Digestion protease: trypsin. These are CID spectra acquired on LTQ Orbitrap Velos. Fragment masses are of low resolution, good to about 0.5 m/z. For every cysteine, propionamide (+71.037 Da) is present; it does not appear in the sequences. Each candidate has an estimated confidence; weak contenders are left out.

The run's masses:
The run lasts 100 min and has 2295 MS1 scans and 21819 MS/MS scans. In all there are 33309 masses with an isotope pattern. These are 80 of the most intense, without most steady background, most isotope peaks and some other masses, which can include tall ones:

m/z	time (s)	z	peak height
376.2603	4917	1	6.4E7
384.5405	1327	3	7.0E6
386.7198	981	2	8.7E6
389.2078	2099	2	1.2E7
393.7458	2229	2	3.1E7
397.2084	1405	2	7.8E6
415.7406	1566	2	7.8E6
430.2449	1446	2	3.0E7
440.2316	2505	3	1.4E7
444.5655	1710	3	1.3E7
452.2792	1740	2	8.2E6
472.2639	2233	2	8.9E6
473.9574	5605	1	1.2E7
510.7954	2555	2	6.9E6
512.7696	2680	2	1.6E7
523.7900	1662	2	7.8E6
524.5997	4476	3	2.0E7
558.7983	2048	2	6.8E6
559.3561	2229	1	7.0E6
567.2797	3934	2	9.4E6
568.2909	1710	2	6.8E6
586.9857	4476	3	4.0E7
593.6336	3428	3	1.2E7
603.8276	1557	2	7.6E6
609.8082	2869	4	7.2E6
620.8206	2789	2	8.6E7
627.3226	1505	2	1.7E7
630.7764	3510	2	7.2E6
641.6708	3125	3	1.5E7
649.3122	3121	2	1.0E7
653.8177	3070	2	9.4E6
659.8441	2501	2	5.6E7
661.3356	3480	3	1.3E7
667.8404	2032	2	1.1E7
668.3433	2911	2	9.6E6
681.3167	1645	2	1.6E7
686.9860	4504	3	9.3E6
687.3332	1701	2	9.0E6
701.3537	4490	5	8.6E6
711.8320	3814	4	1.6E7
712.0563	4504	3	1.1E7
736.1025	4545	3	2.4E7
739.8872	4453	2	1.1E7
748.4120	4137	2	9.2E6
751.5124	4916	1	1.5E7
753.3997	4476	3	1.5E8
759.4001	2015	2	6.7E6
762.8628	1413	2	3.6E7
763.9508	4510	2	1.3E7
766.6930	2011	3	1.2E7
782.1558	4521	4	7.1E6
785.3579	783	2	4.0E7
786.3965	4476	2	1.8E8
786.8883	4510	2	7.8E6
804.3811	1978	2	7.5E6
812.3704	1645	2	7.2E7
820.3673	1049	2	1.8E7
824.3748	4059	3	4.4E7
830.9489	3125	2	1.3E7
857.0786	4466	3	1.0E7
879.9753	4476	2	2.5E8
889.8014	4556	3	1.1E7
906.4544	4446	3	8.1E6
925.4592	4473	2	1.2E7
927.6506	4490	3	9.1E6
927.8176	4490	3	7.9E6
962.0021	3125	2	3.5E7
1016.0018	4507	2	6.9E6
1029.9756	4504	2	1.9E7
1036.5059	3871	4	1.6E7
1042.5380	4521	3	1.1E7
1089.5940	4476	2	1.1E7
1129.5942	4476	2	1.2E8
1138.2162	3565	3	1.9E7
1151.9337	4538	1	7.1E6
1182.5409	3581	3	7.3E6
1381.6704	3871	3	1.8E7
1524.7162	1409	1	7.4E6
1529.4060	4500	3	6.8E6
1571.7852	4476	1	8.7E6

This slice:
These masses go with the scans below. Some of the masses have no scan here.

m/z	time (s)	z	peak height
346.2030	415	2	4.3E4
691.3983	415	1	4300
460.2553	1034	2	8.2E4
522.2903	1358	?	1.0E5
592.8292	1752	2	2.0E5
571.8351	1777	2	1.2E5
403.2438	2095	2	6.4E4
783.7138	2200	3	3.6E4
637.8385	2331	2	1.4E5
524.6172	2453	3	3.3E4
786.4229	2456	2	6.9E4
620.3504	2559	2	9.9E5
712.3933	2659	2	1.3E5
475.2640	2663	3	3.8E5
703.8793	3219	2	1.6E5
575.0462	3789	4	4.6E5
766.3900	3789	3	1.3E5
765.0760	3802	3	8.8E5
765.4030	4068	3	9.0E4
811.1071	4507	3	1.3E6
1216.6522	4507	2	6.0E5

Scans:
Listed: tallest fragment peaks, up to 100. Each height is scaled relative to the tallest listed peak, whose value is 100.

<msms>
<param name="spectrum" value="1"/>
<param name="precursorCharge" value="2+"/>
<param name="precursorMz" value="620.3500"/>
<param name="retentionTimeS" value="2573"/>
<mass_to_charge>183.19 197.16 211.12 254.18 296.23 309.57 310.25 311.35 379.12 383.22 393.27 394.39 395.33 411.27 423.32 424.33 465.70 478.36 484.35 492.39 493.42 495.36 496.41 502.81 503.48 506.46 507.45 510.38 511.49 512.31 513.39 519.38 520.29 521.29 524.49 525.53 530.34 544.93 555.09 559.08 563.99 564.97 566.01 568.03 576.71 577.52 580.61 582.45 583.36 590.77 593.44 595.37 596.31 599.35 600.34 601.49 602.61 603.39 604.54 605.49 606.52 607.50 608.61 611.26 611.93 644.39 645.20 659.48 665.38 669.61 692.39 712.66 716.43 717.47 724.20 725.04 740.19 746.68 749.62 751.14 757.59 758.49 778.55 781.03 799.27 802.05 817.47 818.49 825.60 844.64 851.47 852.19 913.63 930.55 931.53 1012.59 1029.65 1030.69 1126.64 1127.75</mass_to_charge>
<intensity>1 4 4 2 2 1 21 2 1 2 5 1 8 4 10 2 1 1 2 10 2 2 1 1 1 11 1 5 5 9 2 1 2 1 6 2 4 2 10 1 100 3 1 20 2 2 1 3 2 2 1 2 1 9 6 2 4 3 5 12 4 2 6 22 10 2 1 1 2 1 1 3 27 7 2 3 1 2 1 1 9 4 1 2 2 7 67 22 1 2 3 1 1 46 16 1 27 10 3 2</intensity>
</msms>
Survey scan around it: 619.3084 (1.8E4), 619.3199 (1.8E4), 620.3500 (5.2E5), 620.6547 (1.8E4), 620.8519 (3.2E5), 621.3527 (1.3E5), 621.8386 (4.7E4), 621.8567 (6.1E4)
Sequence: IPVLTVPREES
Conf.: high
Also possible: none
Fragment annotation:
211.12	b2
310.25	b3
395.33	a4
423.32	b4
424.33	b4 iso1
506.46	b5-H2O or y9-H2O++
524.49	b5
525.53	b5 iso1
555.09	y10-H2O++
563.99	y10++
568.03	b10++
599.35	y5-H2O
605.49	b6-H2O
606.52	b6-H2O iso1
611.26	parent-H2O++
716.43	y6
717.47	y6 iso1
817.47	y7
818.49	y7 iso1
930.55	y8
931.53	y8 iso1
1029.65	y9
1030.69	y9 iso1
1126.64	y10
1127.75	y10 iso1

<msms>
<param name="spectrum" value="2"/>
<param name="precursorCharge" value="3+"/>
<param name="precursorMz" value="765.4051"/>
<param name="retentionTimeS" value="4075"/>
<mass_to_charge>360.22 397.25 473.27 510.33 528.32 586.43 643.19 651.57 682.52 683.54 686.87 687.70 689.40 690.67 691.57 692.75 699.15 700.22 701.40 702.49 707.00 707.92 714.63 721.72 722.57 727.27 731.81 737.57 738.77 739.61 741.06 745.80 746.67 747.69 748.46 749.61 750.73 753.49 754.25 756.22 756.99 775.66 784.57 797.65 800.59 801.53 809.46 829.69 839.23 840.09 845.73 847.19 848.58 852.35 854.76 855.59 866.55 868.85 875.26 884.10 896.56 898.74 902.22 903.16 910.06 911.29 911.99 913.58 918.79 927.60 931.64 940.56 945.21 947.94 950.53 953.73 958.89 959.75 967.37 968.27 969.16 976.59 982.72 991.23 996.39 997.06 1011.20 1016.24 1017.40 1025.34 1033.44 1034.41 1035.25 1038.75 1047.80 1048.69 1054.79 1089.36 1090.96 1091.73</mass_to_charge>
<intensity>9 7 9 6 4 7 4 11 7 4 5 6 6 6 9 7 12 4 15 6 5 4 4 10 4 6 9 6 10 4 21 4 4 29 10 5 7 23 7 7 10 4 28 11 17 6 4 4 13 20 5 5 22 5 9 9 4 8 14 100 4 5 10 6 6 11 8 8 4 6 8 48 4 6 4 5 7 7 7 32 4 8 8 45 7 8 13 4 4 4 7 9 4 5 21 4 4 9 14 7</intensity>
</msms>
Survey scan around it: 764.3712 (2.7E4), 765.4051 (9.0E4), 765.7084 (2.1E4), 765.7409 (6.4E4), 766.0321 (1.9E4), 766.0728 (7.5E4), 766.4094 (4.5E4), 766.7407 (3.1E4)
Sequence: ISLTIAQSN[Deamidated]HEGEIVDLIGGAR
Conf.: fairly high
Also possible: none
Fragment annotation:
360.22	y4
473.27	y5
528.32	b5
586.43	y6
691.57	b13++
701.40	y7
702.49	y7 iso1
741.06	y14++
784.57	y15++
797.65	b15++
800.59	y8
801.53	y8 iso1
848.58	y16++
884.10	y17++
913.58	y9
940.56	y18++
968.27	b18++
991.23	y19++
1047.80	y20++
1090.96	y21++

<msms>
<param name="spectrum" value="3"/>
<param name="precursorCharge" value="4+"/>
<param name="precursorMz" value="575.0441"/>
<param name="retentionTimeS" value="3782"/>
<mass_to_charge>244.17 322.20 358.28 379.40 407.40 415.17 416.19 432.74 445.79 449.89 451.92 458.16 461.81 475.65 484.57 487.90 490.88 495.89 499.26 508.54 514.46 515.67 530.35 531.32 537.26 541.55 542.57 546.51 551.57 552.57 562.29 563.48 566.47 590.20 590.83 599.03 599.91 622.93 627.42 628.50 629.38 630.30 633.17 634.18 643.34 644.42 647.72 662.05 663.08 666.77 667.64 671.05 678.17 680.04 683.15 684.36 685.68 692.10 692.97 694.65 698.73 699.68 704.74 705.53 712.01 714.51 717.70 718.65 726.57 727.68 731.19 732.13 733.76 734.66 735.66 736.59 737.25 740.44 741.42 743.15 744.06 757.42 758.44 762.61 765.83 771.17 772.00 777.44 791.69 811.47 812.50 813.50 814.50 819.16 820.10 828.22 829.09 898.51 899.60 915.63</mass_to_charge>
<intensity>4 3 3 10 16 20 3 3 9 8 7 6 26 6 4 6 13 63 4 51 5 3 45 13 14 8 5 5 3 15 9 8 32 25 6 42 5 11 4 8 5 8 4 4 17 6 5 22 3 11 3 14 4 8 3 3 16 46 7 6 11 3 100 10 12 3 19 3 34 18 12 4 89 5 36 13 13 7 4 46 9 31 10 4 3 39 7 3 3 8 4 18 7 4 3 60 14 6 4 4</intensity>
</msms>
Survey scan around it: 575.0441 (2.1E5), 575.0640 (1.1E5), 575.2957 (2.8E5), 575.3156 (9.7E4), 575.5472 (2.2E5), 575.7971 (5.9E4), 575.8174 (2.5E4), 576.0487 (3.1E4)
Sequence: GKDLSHIIGGFAWSANLDGNPK
Conf.: fairly high
Also possible: none
Fragment annotation:
244.17	y2
358.28	y3
379.40	y7++
415.17	y4
416.19	y4 iso1
490.88	b14+++
530.35	y5
531.32	y5 iso1
552.57	b16+++
599.03	b12++
643.34	y6
644.42	y6 iso1
685.68	b20+++
692.10	b13++
704.74	y20+++
717.70	y14++ or b21+++
726.57	b14-H2O++
735.66	b14++
757.42	y7
758.44	y7 iso1
771.17	b15++
828.22	b16++ or y8

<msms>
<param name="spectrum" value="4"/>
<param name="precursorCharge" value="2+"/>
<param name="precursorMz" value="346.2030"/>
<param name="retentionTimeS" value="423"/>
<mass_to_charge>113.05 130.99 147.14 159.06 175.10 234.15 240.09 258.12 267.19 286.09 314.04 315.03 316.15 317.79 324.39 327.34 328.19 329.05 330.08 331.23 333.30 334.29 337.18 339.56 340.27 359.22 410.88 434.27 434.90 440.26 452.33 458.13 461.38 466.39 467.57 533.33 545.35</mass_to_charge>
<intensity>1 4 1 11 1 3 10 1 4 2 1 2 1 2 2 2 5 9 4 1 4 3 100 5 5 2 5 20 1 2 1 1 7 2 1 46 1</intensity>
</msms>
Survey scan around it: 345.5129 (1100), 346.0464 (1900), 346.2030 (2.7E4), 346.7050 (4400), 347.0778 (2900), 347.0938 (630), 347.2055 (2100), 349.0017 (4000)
Sequence: GTVTVSK
Conf.: high
Also possible: none
Fragment annotation:
159.06	b2
234.15	y2
240.09	b3-H2O
267.19	y5++
333.30	y3
337.18	parent-H2O++
359.22	b4
434.27	y4
533.33	y5

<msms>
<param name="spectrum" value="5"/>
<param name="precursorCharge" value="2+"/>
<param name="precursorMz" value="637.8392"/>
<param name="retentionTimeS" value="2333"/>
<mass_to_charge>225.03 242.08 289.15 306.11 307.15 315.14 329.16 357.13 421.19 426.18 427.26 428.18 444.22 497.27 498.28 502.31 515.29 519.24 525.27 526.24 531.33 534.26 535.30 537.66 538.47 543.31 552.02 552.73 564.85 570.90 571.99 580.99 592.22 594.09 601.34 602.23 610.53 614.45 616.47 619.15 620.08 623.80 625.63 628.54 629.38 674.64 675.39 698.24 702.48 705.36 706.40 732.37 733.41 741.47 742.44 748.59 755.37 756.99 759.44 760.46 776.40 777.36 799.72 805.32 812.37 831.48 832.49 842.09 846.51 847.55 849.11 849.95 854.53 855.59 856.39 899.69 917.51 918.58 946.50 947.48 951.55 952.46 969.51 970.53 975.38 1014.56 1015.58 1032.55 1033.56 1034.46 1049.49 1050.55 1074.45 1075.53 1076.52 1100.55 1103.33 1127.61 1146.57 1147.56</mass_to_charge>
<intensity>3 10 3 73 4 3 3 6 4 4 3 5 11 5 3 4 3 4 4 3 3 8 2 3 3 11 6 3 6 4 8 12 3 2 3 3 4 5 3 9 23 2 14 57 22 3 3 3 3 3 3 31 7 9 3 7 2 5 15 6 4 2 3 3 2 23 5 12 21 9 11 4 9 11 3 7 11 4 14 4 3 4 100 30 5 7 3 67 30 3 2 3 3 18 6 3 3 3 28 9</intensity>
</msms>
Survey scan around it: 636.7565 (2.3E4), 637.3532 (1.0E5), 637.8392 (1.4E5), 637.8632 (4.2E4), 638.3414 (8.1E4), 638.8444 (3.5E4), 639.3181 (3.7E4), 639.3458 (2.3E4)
Sequence: KAEDVVVLDMR
Conf.: high
Also possible: none
Fragment annotation:
289.15	y2-NH3
306.11	y2
329.16	b3
421.19	y3
426.18	b4-H2O
444.22	b4
515.29	a5
525.27	b5-H2O
534.26	y4
535.30	y4 iso1
543.31	b5
628.54	parent-H2O++
732.37	y6
733.41	y6 iso1
741.47	b7
742.44	b7 iso1
831.48	y7
832.49	y7 iso1
854.53	b8
946.50	y8
947.48	y8 iso1
951.55	b9-H2O
952.46	b9-NH3
969.51	b9
970.53	b9 iso1
1075.53	y9
1076.52	y9 iso1
1100.55	b10
1146.57	y10
1147.56	y10 iso1

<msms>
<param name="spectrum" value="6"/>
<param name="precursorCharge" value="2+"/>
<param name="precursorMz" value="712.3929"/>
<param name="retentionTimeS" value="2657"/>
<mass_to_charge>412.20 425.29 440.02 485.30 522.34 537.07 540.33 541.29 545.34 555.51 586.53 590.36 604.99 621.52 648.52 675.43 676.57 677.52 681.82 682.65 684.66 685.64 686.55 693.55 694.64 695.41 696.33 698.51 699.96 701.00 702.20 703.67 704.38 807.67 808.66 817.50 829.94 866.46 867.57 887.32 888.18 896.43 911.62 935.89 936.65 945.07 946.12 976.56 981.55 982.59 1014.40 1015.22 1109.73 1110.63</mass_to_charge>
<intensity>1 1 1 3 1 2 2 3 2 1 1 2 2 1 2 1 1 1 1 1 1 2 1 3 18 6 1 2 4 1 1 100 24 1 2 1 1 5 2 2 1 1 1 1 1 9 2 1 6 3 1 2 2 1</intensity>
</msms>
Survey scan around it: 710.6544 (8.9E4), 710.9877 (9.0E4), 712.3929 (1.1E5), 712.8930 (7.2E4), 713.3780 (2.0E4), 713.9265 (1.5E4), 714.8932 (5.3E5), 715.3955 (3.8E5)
Sequence: QSVKDYLTATVAK
Conf.: high
Also possible: none
Fragment annotation:
541.29	b5-NH3
604.99	y11++
703.67	parent-H2O++
704.38	b6-NH3
866.46	y8
867.57	y8 iso1
981.55	y9
982.59	y9 iso1
1109.73	y10
1110.63	y10 iso1

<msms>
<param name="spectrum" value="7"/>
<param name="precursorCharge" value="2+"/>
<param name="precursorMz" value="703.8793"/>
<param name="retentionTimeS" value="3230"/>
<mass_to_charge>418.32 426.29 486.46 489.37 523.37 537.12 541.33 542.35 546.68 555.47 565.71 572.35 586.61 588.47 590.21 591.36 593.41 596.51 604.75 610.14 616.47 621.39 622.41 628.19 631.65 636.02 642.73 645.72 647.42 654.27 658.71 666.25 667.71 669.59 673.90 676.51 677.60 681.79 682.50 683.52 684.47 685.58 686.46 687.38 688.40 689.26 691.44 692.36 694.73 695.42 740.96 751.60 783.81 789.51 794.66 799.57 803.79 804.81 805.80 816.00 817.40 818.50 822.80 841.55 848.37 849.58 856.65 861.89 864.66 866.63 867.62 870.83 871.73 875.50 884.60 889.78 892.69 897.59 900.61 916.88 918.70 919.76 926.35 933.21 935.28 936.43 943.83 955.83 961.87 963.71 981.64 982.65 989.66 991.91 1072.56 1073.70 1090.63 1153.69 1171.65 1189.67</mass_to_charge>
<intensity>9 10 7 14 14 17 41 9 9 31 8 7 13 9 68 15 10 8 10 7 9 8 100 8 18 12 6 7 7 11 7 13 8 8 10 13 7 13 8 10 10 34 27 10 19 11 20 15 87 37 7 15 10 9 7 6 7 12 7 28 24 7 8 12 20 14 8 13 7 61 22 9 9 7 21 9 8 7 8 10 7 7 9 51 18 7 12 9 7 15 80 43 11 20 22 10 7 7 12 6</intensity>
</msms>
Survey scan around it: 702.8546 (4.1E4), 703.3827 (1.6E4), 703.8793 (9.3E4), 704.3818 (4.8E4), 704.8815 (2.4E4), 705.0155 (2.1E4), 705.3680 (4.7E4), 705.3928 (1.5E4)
Sequence: [Gln->pyro-Glu]-QSVKDYLTATVAK
Conf.: high
Also possible: none
Fragment annotation:
418.32	y4
426.29	b4
489.37	y5
523.37	b5-H2O
541.33	b5
542.35	b5 iso1
555.47	y10++
572.35	y6-H2O
590.21	y6
591.36	y6 iso1
694.73	parent-H2O++
799.57	b7-H2O
817.40	b7
818.50	b7 iso1
866.63	y8
867.62	y8 iso1
918.70	b8
981.64	y9
982.65	y9 iso1
989.66	b9
1072.56	b10-H2O
1073.70	b10-H2O iso1
1090.63	b10
1171.65	b11-H2O
1189.67	b11

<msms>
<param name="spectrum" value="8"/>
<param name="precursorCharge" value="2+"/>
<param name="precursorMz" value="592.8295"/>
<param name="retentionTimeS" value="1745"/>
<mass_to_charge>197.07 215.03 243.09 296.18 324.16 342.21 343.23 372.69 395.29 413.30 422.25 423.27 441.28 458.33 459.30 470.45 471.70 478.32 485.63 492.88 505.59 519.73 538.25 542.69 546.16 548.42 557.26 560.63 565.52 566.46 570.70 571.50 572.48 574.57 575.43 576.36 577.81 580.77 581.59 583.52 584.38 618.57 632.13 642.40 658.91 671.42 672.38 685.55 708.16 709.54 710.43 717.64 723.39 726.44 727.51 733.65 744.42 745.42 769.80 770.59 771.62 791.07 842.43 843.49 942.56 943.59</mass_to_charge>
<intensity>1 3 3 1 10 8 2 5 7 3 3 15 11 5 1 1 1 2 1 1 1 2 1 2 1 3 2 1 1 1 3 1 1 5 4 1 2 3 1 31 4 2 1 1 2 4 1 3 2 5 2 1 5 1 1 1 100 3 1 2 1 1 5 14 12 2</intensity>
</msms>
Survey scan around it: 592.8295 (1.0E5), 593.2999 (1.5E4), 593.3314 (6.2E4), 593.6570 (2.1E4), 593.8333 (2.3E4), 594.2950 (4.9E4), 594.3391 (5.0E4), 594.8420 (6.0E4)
Sequence: EIVVPTEQAAK
Conf.: high
Also possible: none
Fragment annotation:
215.03	a2
243.09	b2
324.16	b3-H2O or y6++
342.21	b3
372.69	y7++
413.30	a4
422.25	y8++
423.27	b4-H2O
441.28	b4
583.52	parent-H2O++
744.42	y7
745.42	y7 iso1
843.49	y8
942.56	y9
943.59	y9 iso1

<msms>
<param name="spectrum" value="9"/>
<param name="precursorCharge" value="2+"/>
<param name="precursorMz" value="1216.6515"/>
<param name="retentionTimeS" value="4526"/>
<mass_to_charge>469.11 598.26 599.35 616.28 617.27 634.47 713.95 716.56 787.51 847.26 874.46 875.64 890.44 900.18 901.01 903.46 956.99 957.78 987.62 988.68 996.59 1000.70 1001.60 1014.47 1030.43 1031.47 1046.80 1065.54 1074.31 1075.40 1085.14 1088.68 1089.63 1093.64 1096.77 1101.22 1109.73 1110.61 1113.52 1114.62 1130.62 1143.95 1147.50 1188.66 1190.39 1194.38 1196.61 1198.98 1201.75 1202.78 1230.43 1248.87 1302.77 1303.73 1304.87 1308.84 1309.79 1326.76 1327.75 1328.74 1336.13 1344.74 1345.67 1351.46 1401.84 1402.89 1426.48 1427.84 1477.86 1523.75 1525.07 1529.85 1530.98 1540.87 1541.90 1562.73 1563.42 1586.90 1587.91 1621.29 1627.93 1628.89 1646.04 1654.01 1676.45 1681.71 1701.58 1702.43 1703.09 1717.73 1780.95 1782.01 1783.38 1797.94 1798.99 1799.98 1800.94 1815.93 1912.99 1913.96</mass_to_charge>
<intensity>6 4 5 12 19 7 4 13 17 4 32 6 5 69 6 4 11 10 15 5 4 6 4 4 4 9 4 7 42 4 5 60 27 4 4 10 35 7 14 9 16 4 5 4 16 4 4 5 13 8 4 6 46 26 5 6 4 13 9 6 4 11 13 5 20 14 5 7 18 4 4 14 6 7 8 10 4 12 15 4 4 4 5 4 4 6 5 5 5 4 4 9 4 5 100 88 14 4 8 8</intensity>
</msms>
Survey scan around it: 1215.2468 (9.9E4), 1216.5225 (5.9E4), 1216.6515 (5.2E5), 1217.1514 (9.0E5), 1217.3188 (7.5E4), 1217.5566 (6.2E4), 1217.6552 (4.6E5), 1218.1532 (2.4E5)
Sequence: TIAFSNPN[Deamidated]GQVTITLSAVEDLIK
Conf.: fairly high
Also possible: none
Fragment annotation:
599.35	y5-H2O
616.28	b6-H2O
617.27	b6-NH3
634.47	b6
716.56	y6
787.51	y7
874.46	y8
875.64	y8 iso1
900.18	y17++
903.46	b9
956.99	y18++
987.62	y9
988.68	y9 iso1
1000.70	y19++
1014.47	b10-NH3
1031.47	b10
1074.31	y20++
1088.68	y10
1089.63	y10 iso1
1109.73	y21++
1113.52	b11-NH3
1114.62	b11-NH3 iso1
1130.62	b11
1201.75	y11
1202.78	y11 iso1
1302.77	y12
1303.73	y12 iso1
1326.76	b13-H2O
1327.75	b13-H2O iso1
1344.74	b13
1401.84	y13
1402.89	y13 iso1
1427.84	b14-H2O
1529.85	y14
1530.98	y14 iso1
1540.87	b15-H2O
1541.90	b15-NH3
1586.90	y15
1627.93	b16-H2O
1780.95	y17-H2O
1782.01	y17-NH3
1797.94	b18-H2O
1798.99	y17
1799.98	y17 iso1
1815.93	b18
1912.99	y18
1913.96	y18 iso1

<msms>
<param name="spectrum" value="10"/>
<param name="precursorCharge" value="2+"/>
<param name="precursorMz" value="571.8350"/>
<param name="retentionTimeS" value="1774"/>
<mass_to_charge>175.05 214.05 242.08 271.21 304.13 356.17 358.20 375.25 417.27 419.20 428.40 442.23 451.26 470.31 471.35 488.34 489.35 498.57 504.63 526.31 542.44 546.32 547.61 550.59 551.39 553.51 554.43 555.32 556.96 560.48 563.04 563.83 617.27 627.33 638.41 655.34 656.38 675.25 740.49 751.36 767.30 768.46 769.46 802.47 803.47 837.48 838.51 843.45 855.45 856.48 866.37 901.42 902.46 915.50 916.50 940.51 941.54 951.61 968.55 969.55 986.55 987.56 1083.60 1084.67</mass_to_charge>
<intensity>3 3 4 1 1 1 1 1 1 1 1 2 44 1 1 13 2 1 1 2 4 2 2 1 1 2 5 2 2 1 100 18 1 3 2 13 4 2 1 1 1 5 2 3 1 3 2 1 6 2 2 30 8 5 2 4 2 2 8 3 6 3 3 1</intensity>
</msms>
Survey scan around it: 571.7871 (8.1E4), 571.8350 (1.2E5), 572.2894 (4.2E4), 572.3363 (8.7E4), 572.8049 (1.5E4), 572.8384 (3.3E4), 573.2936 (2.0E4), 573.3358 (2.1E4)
Sequence: none found

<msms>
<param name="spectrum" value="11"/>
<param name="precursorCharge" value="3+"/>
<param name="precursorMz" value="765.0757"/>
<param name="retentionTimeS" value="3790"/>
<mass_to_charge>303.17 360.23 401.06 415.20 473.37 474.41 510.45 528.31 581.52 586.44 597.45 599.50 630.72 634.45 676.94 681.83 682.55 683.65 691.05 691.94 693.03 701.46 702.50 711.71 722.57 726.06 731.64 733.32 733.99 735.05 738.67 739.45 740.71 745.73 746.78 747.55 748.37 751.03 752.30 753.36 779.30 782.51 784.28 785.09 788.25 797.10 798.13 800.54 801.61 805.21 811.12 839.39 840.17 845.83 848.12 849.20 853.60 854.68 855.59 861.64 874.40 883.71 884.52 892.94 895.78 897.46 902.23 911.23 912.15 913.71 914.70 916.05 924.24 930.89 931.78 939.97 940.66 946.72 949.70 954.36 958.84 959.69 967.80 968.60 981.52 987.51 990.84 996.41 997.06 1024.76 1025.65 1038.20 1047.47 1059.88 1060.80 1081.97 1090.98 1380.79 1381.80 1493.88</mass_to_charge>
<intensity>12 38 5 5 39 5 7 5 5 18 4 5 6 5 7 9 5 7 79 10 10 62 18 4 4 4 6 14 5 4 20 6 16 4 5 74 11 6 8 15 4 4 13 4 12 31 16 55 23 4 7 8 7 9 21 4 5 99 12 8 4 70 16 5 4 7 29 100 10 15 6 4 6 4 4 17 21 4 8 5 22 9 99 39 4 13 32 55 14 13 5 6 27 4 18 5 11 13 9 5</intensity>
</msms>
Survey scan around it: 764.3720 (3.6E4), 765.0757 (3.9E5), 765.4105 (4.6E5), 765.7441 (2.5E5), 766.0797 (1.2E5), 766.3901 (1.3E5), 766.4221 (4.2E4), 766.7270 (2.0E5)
Compared with scan 2, the neutral mass is about 0.99 Da lighter. The peaks in common include that scan's y9, y14++, y15++, y16++, y17++, y19++, y20++ and y21++.
Sequence: ISLTIAQSNHEGEIVDLIGGAR
Conf.: high
Also possible: none
Fragment annotation:
303.17	y3
360.23	y4
473.37	y5
474.41	y5 iso1
510.45	b5-H2O
528.31	b5
581.52	b6-H2O
586.44	y6
599.50	b6
681.83	b13-H2O++
691.05	b13++
701.46	y7
702.50	y7 iso1
738.67	b14-H2O++
740.71	y14++
747.55	b14++
782.51	y8-H2O
784.28	y15++
797.10	b15++
800.54	y8
801.61	y8 iso1
848.12	y16++
854.68	b16++
883.71	y17++
902.23	b17-H2O++
911.23	b17++
913.71	y9
914.70	y9 iso1
939.97	y18++
967.80	b18++
990.84	y19++
996.41	b19++
1024.76	b20++
1047.47	y20++
1090.98	y21++
1380.79	b13
1381.80	b13 iso1
1493.88	b14

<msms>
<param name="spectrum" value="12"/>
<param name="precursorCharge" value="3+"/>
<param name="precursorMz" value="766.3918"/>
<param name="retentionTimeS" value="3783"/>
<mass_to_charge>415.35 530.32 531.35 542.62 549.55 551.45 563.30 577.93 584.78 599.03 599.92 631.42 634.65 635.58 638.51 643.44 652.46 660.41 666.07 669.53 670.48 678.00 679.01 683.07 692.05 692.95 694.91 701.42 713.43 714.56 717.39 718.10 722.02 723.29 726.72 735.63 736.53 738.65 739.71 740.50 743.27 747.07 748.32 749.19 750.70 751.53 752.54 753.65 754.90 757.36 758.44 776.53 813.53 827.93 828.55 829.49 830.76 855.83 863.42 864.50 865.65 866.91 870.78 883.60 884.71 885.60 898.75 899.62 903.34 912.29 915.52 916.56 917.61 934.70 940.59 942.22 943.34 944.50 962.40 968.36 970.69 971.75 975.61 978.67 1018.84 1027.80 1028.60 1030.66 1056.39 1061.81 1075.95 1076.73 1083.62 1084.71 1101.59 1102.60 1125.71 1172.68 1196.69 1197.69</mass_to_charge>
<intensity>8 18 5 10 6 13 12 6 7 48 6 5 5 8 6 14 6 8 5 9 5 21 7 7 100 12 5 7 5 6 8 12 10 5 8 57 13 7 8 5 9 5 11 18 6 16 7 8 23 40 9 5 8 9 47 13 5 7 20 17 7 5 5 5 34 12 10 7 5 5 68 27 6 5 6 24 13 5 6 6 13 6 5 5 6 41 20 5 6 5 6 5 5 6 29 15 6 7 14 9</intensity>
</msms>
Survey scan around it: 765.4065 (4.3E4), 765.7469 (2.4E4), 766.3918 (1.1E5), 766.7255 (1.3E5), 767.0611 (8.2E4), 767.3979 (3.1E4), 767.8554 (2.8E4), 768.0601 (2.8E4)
Same neutral mass as scan 3, at another charge and at about the same time. Shared peaks include that scan's b12++, b13++, b14++, y4, y5, y6 and y7.
Sequence: GKDLSHIIGGFAWSANLDGNPK
Conf.: high
Also possible: none
Fragment annotation:
415.35	y4
530.32	y5
531.35	y5 iso1
551.45	y10++
563.30	b11++
599.03	b12++
643.44	y6
660.41	y12++
692.05	b13++
717.39	y14++
735.63	b14++
751.53	b7
752.54	b7 iso1
757.36	y7
758.44	y7 iso1
827.93	b16++
828.55	y8
829.49	y8 iso1
884.71	b17++
915.52	y9
916.56	y9 iso1
942.22	b18++
970.69	b19++
978.67	b10
1027.80	b20++
1083.62	y10-H2O
1101.59	y10
1102.60	y10 iso1
1125.71	b11
1172.68	y11
1196.69	b12
1197.69	b12 iso1

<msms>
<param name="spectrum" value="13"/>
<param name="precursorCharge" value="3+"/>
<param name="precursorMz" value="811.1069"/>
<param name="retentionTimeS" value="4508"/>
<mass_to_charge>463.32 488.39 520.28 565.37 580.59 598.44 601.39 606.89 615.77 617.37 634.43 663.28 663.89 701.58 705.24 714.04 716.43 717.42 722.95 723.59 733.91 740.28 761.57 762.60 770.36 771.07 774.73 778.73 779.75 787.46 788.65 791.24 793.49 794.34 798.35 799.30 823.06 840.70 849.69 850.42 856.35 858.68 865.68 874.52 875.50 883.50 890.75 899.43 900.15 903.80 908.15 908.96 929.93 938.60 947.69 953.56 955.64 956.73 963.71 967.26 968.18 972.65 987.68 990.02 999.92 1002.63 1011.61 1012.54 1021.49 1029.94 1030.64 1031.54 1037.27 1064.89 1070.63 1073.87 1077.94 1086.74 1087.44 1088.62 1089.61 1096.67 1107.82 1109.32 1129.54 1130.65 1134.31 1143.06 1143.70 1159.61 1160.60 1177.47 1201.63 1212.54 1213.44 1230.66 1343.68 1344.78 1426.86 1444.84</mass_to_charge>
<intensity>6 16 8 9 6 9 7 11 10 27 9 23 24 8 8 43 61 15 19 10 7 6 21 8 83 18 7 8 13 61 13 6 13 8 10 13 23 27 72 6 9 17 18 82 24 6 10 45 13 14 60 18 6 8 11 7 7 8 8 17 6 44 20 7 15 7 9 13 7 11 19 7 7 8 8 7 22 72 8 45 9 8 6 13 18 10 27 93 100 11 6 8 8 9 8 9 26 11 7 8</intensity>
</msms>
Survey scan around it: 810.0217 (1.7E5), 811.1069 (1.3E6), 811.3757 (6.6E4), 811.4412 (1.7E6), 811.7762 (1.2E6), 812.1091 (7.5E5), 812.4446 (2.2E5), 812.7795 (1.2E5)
Against scan 9, the neutral mass is about 0.99 Da lighter. Shared peaks include scan 9's y7, y8, y9, y10, y11, y18++, y20++ and y21++.
Sequence: TIAFSNPNGQVTITLSAVEDLIK
Conf.: high
Also possible: none
Fragment annotation:
488.39	y4
520.28	b5
565.37	b11++
601.39	y11++
606.89	b12-H2O++
615.77	b12++
617.37	y5
634.43	b6
701.58	y13++
714.04	b14-H2O++
716.43	y6
717.42	y6 iso1
722.95	b14++
770.36	b15-H2O++ or y7-NH3
779.75	b15++
787.46	y7
788.65	y7 iso1
823.06	b16++
849.69	b17-H2O++
858.68	b17++
874.52	y8
875.50	y8 iso1
899.43	y17++
908.15	b18++
956.73	y18++
963.71	b19-H2O++
972.65	b19++
987.68	y9
1012.54	b10-H2O
1029.94	b20++
1070.63	y10-H2O
1073.87	y20++
1086.74	b21++
1088.62	y10
1089.61	y10 iso1
1109.32	y21++
1129.54	b11
1130.65	b11 iso1
1134.31	b22-H2O++
1143.06	b22++
1201.63	y11
1230.66	b12
1343.68	b13
1344.78	b13 iso1
1444.84	b14

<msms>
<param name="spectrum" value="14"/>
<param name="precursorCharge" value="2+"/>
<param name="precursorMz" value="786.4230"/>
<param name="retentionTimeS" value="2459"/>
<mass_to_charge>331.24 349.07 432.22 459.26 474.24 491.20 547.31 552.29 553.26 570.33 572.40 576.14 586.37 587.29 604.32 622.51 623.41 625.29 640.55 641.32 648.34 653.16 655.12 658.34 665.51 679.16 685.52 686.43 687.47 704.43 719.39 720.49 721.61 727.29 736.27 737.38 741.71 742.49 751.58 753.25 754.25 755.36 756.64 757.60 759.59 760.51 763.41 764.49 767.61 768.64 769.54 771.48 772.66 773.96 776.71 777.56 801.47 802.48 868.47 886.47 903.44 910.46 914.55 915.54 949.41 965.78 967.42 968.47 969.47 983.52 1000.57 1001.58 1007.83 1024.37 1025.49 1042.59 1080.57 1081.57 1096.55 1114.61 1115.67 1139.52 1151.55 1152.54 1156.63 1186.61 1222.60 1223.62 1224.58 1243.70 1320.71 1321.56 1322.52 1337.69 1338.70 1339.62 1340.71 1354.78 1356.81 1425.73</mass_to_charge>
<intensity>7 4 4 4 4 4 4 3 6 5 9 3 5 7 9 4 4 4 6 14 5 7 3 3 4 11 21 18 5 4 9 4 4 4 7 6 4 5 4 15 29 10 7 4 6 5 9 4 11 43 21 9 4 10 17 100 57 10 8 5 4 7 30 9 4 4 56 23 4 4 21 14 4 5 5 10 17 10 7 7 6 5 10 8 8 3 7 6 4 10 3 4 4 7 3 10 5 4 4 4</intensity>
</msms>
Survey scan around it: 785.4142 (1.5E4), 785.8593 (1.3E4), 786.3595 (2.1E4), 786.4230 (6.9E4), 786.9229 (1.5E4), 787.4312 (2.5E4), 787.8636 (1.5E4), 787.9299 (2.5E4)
Sequence: QSLSNQLN[Deamidated]NLQIAK
Conf.: fairly high
Also possible: QSLSNQLNN[Deamidated]LQIAK [very low]
The peaks do not settle the modification site.
Fragment annotation under the best match:
331.24	y3
459.26	y4
572.40	y5
641.32	b6-NH3
658.34	b6
679.16	y12++
686.43	y6
687.47	y6 iso1
771.48	b7
772.66	b7 iso1
777.56	parent-H2O++
801.47	y7
802.48	y7 iso1
868.47	b8-H2O
886.47	b8
914.55	y8
915.54	y8 iso1
983.52	b9-NH3
1000.57	b9
1001.58	b9 iso1
1042.59	y9
1096.55	b10-NH3
1156.63	y10
1243.70	y11
1337.69	b12-NH3
1354.78	b12
1356.81	y12
1425.73	b13

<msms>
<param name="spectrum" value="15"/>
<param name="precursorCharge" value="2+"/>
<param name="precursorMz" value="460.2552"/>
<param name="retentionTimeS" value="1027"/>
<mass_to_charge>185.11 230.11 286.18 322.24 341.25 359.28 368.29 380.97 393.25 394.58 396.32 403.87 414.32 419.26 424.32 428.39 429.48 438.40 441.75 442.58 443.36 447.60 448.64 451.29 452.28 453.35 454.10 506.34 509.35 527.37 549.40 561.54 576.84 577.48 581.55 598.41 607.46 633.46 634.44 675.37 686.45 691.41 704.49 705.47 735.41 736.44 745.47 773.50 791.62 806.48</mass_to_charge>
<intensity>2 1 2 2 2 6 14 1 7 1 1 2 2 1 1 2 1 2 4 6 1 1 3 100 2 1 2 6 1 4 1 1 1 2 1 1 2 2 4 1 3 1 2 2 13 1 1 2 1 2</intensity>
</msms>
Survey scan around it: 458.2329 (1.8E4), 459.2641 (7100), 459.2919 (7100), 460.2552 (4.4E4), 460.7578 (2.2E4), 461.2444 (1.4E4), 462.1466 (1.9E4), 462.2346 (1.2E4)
Sequence: LATQIAM[Oxidation]R
Conf.: high
Also possible: none
Fragment annotation:
185.11	b2
359.28	y6-H2O++
368.29	y6++
393.25	y3
414.32	b4
451.29	parent-H2O++
506.34	y4
527.37	b5
634.44	y5
735.41	y6
736.44	y6 iso1
806.48	y7

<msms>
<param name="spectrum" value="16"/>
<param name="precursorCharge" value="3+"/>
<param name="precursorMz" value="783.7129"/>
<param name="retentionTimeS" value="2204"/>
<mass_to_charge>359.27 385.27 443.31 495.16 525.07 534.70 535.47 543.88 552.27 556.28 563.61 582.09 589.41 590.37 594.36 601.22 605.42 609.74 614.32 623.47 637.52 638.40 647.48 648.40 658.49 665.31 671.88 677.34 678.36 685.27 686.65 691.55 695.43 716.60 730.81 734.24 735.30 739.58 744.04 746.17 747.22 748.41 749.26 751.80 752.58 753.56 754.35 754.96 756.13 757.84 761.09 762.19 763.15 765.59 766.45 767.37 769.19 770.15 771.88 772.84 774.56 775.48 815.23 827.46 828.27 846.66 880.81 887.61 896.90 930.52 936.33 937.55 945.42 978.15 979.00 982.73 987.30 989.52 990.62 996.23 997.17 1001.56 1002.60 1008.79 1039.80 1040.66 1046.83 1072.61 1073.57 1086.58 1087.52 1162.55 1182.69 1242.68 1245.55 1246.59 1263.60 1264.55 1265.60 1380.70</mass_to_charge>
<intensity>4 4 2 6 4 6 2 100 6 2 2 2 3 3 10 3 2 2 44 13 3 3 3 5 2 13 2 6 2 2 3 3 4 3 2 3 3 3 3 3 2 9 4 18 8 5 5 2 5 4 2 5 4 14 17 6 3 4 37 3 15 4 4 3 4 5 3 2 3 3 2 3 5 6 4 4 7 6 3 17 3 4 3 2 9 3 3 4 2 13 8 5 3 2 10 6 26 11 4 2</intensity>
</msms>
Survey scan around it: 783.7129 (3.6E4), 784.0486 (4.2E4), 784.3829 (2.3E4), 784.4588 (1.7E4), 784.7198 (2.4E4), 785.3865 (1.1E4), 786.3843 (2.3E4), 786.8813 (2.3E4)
Sequence: SGLTPTTSNTTTTPPGSASFGNPR
Conf.: high
Also possible: none
Fragment annotation:
359.27	b4
443.31	y4
543.88	y11++
590.37	y5
594.36	y12++
623.47	b13-H2O++
658.49	b7
677.34	y6
678.36	y6 iso1
748.41	y7
749.26	y7 iso1
989.52	y10
990.62	y10 iso1
996.23	y20++
1039.80	b22++
1086.58	y11
1087.52	y11 iso1
1162.55	b12
1245.55	b13-H2O
1246.59	b13-H2O iso1
1263.60	b13
1264.55	b13 iso1

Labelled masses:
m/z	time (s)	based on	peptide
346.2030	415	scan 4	GTVTVSK
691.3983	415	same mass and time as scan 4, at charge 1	GTVTVSK
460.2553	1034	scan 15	LATQIAM[Oxidation]R
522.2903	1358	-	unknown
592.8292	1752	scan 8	EIVVPTEQAAK
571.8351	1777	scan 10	unknown
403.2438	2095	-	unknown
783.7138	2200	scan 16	SGLTPTTSNTTTTPPGSASFGNPR
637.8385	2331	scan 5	KAEDVVVLDMR
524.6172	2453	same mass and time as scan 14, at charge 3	QSLSNQLN[Deamidated]NLQIAK (site uncertain)
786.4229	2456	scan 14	QSLSNQLN[Deamidated]NLQIAK (site uncertain)
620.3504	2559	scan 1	IPVLTVPREES
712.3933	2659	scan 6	QSVKDYLTATVAK
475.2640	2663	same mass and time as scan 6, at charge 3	QSVKDYLTATVAK
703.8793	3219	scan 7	[Gln->pyro-Glu]-QSVKDYLTATVAK
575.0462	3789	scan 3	GKDLSHIIGGFAWSANLDGNPK
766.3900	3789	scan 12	GKDLSHIIGGFAWSANLDGNPK
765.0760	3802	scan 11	ISLTIAQSNHEGEIVDLIGGAR
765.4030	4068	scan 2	ISLTIAQSN[Deamidated]HEGEIVDLIGGAR
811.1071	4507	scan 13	TIAFSNPNGQVTITLSAVEDLIK
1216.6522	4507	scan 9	TIAFSNPN[Deamidated]GQVTITLSAVEDLIK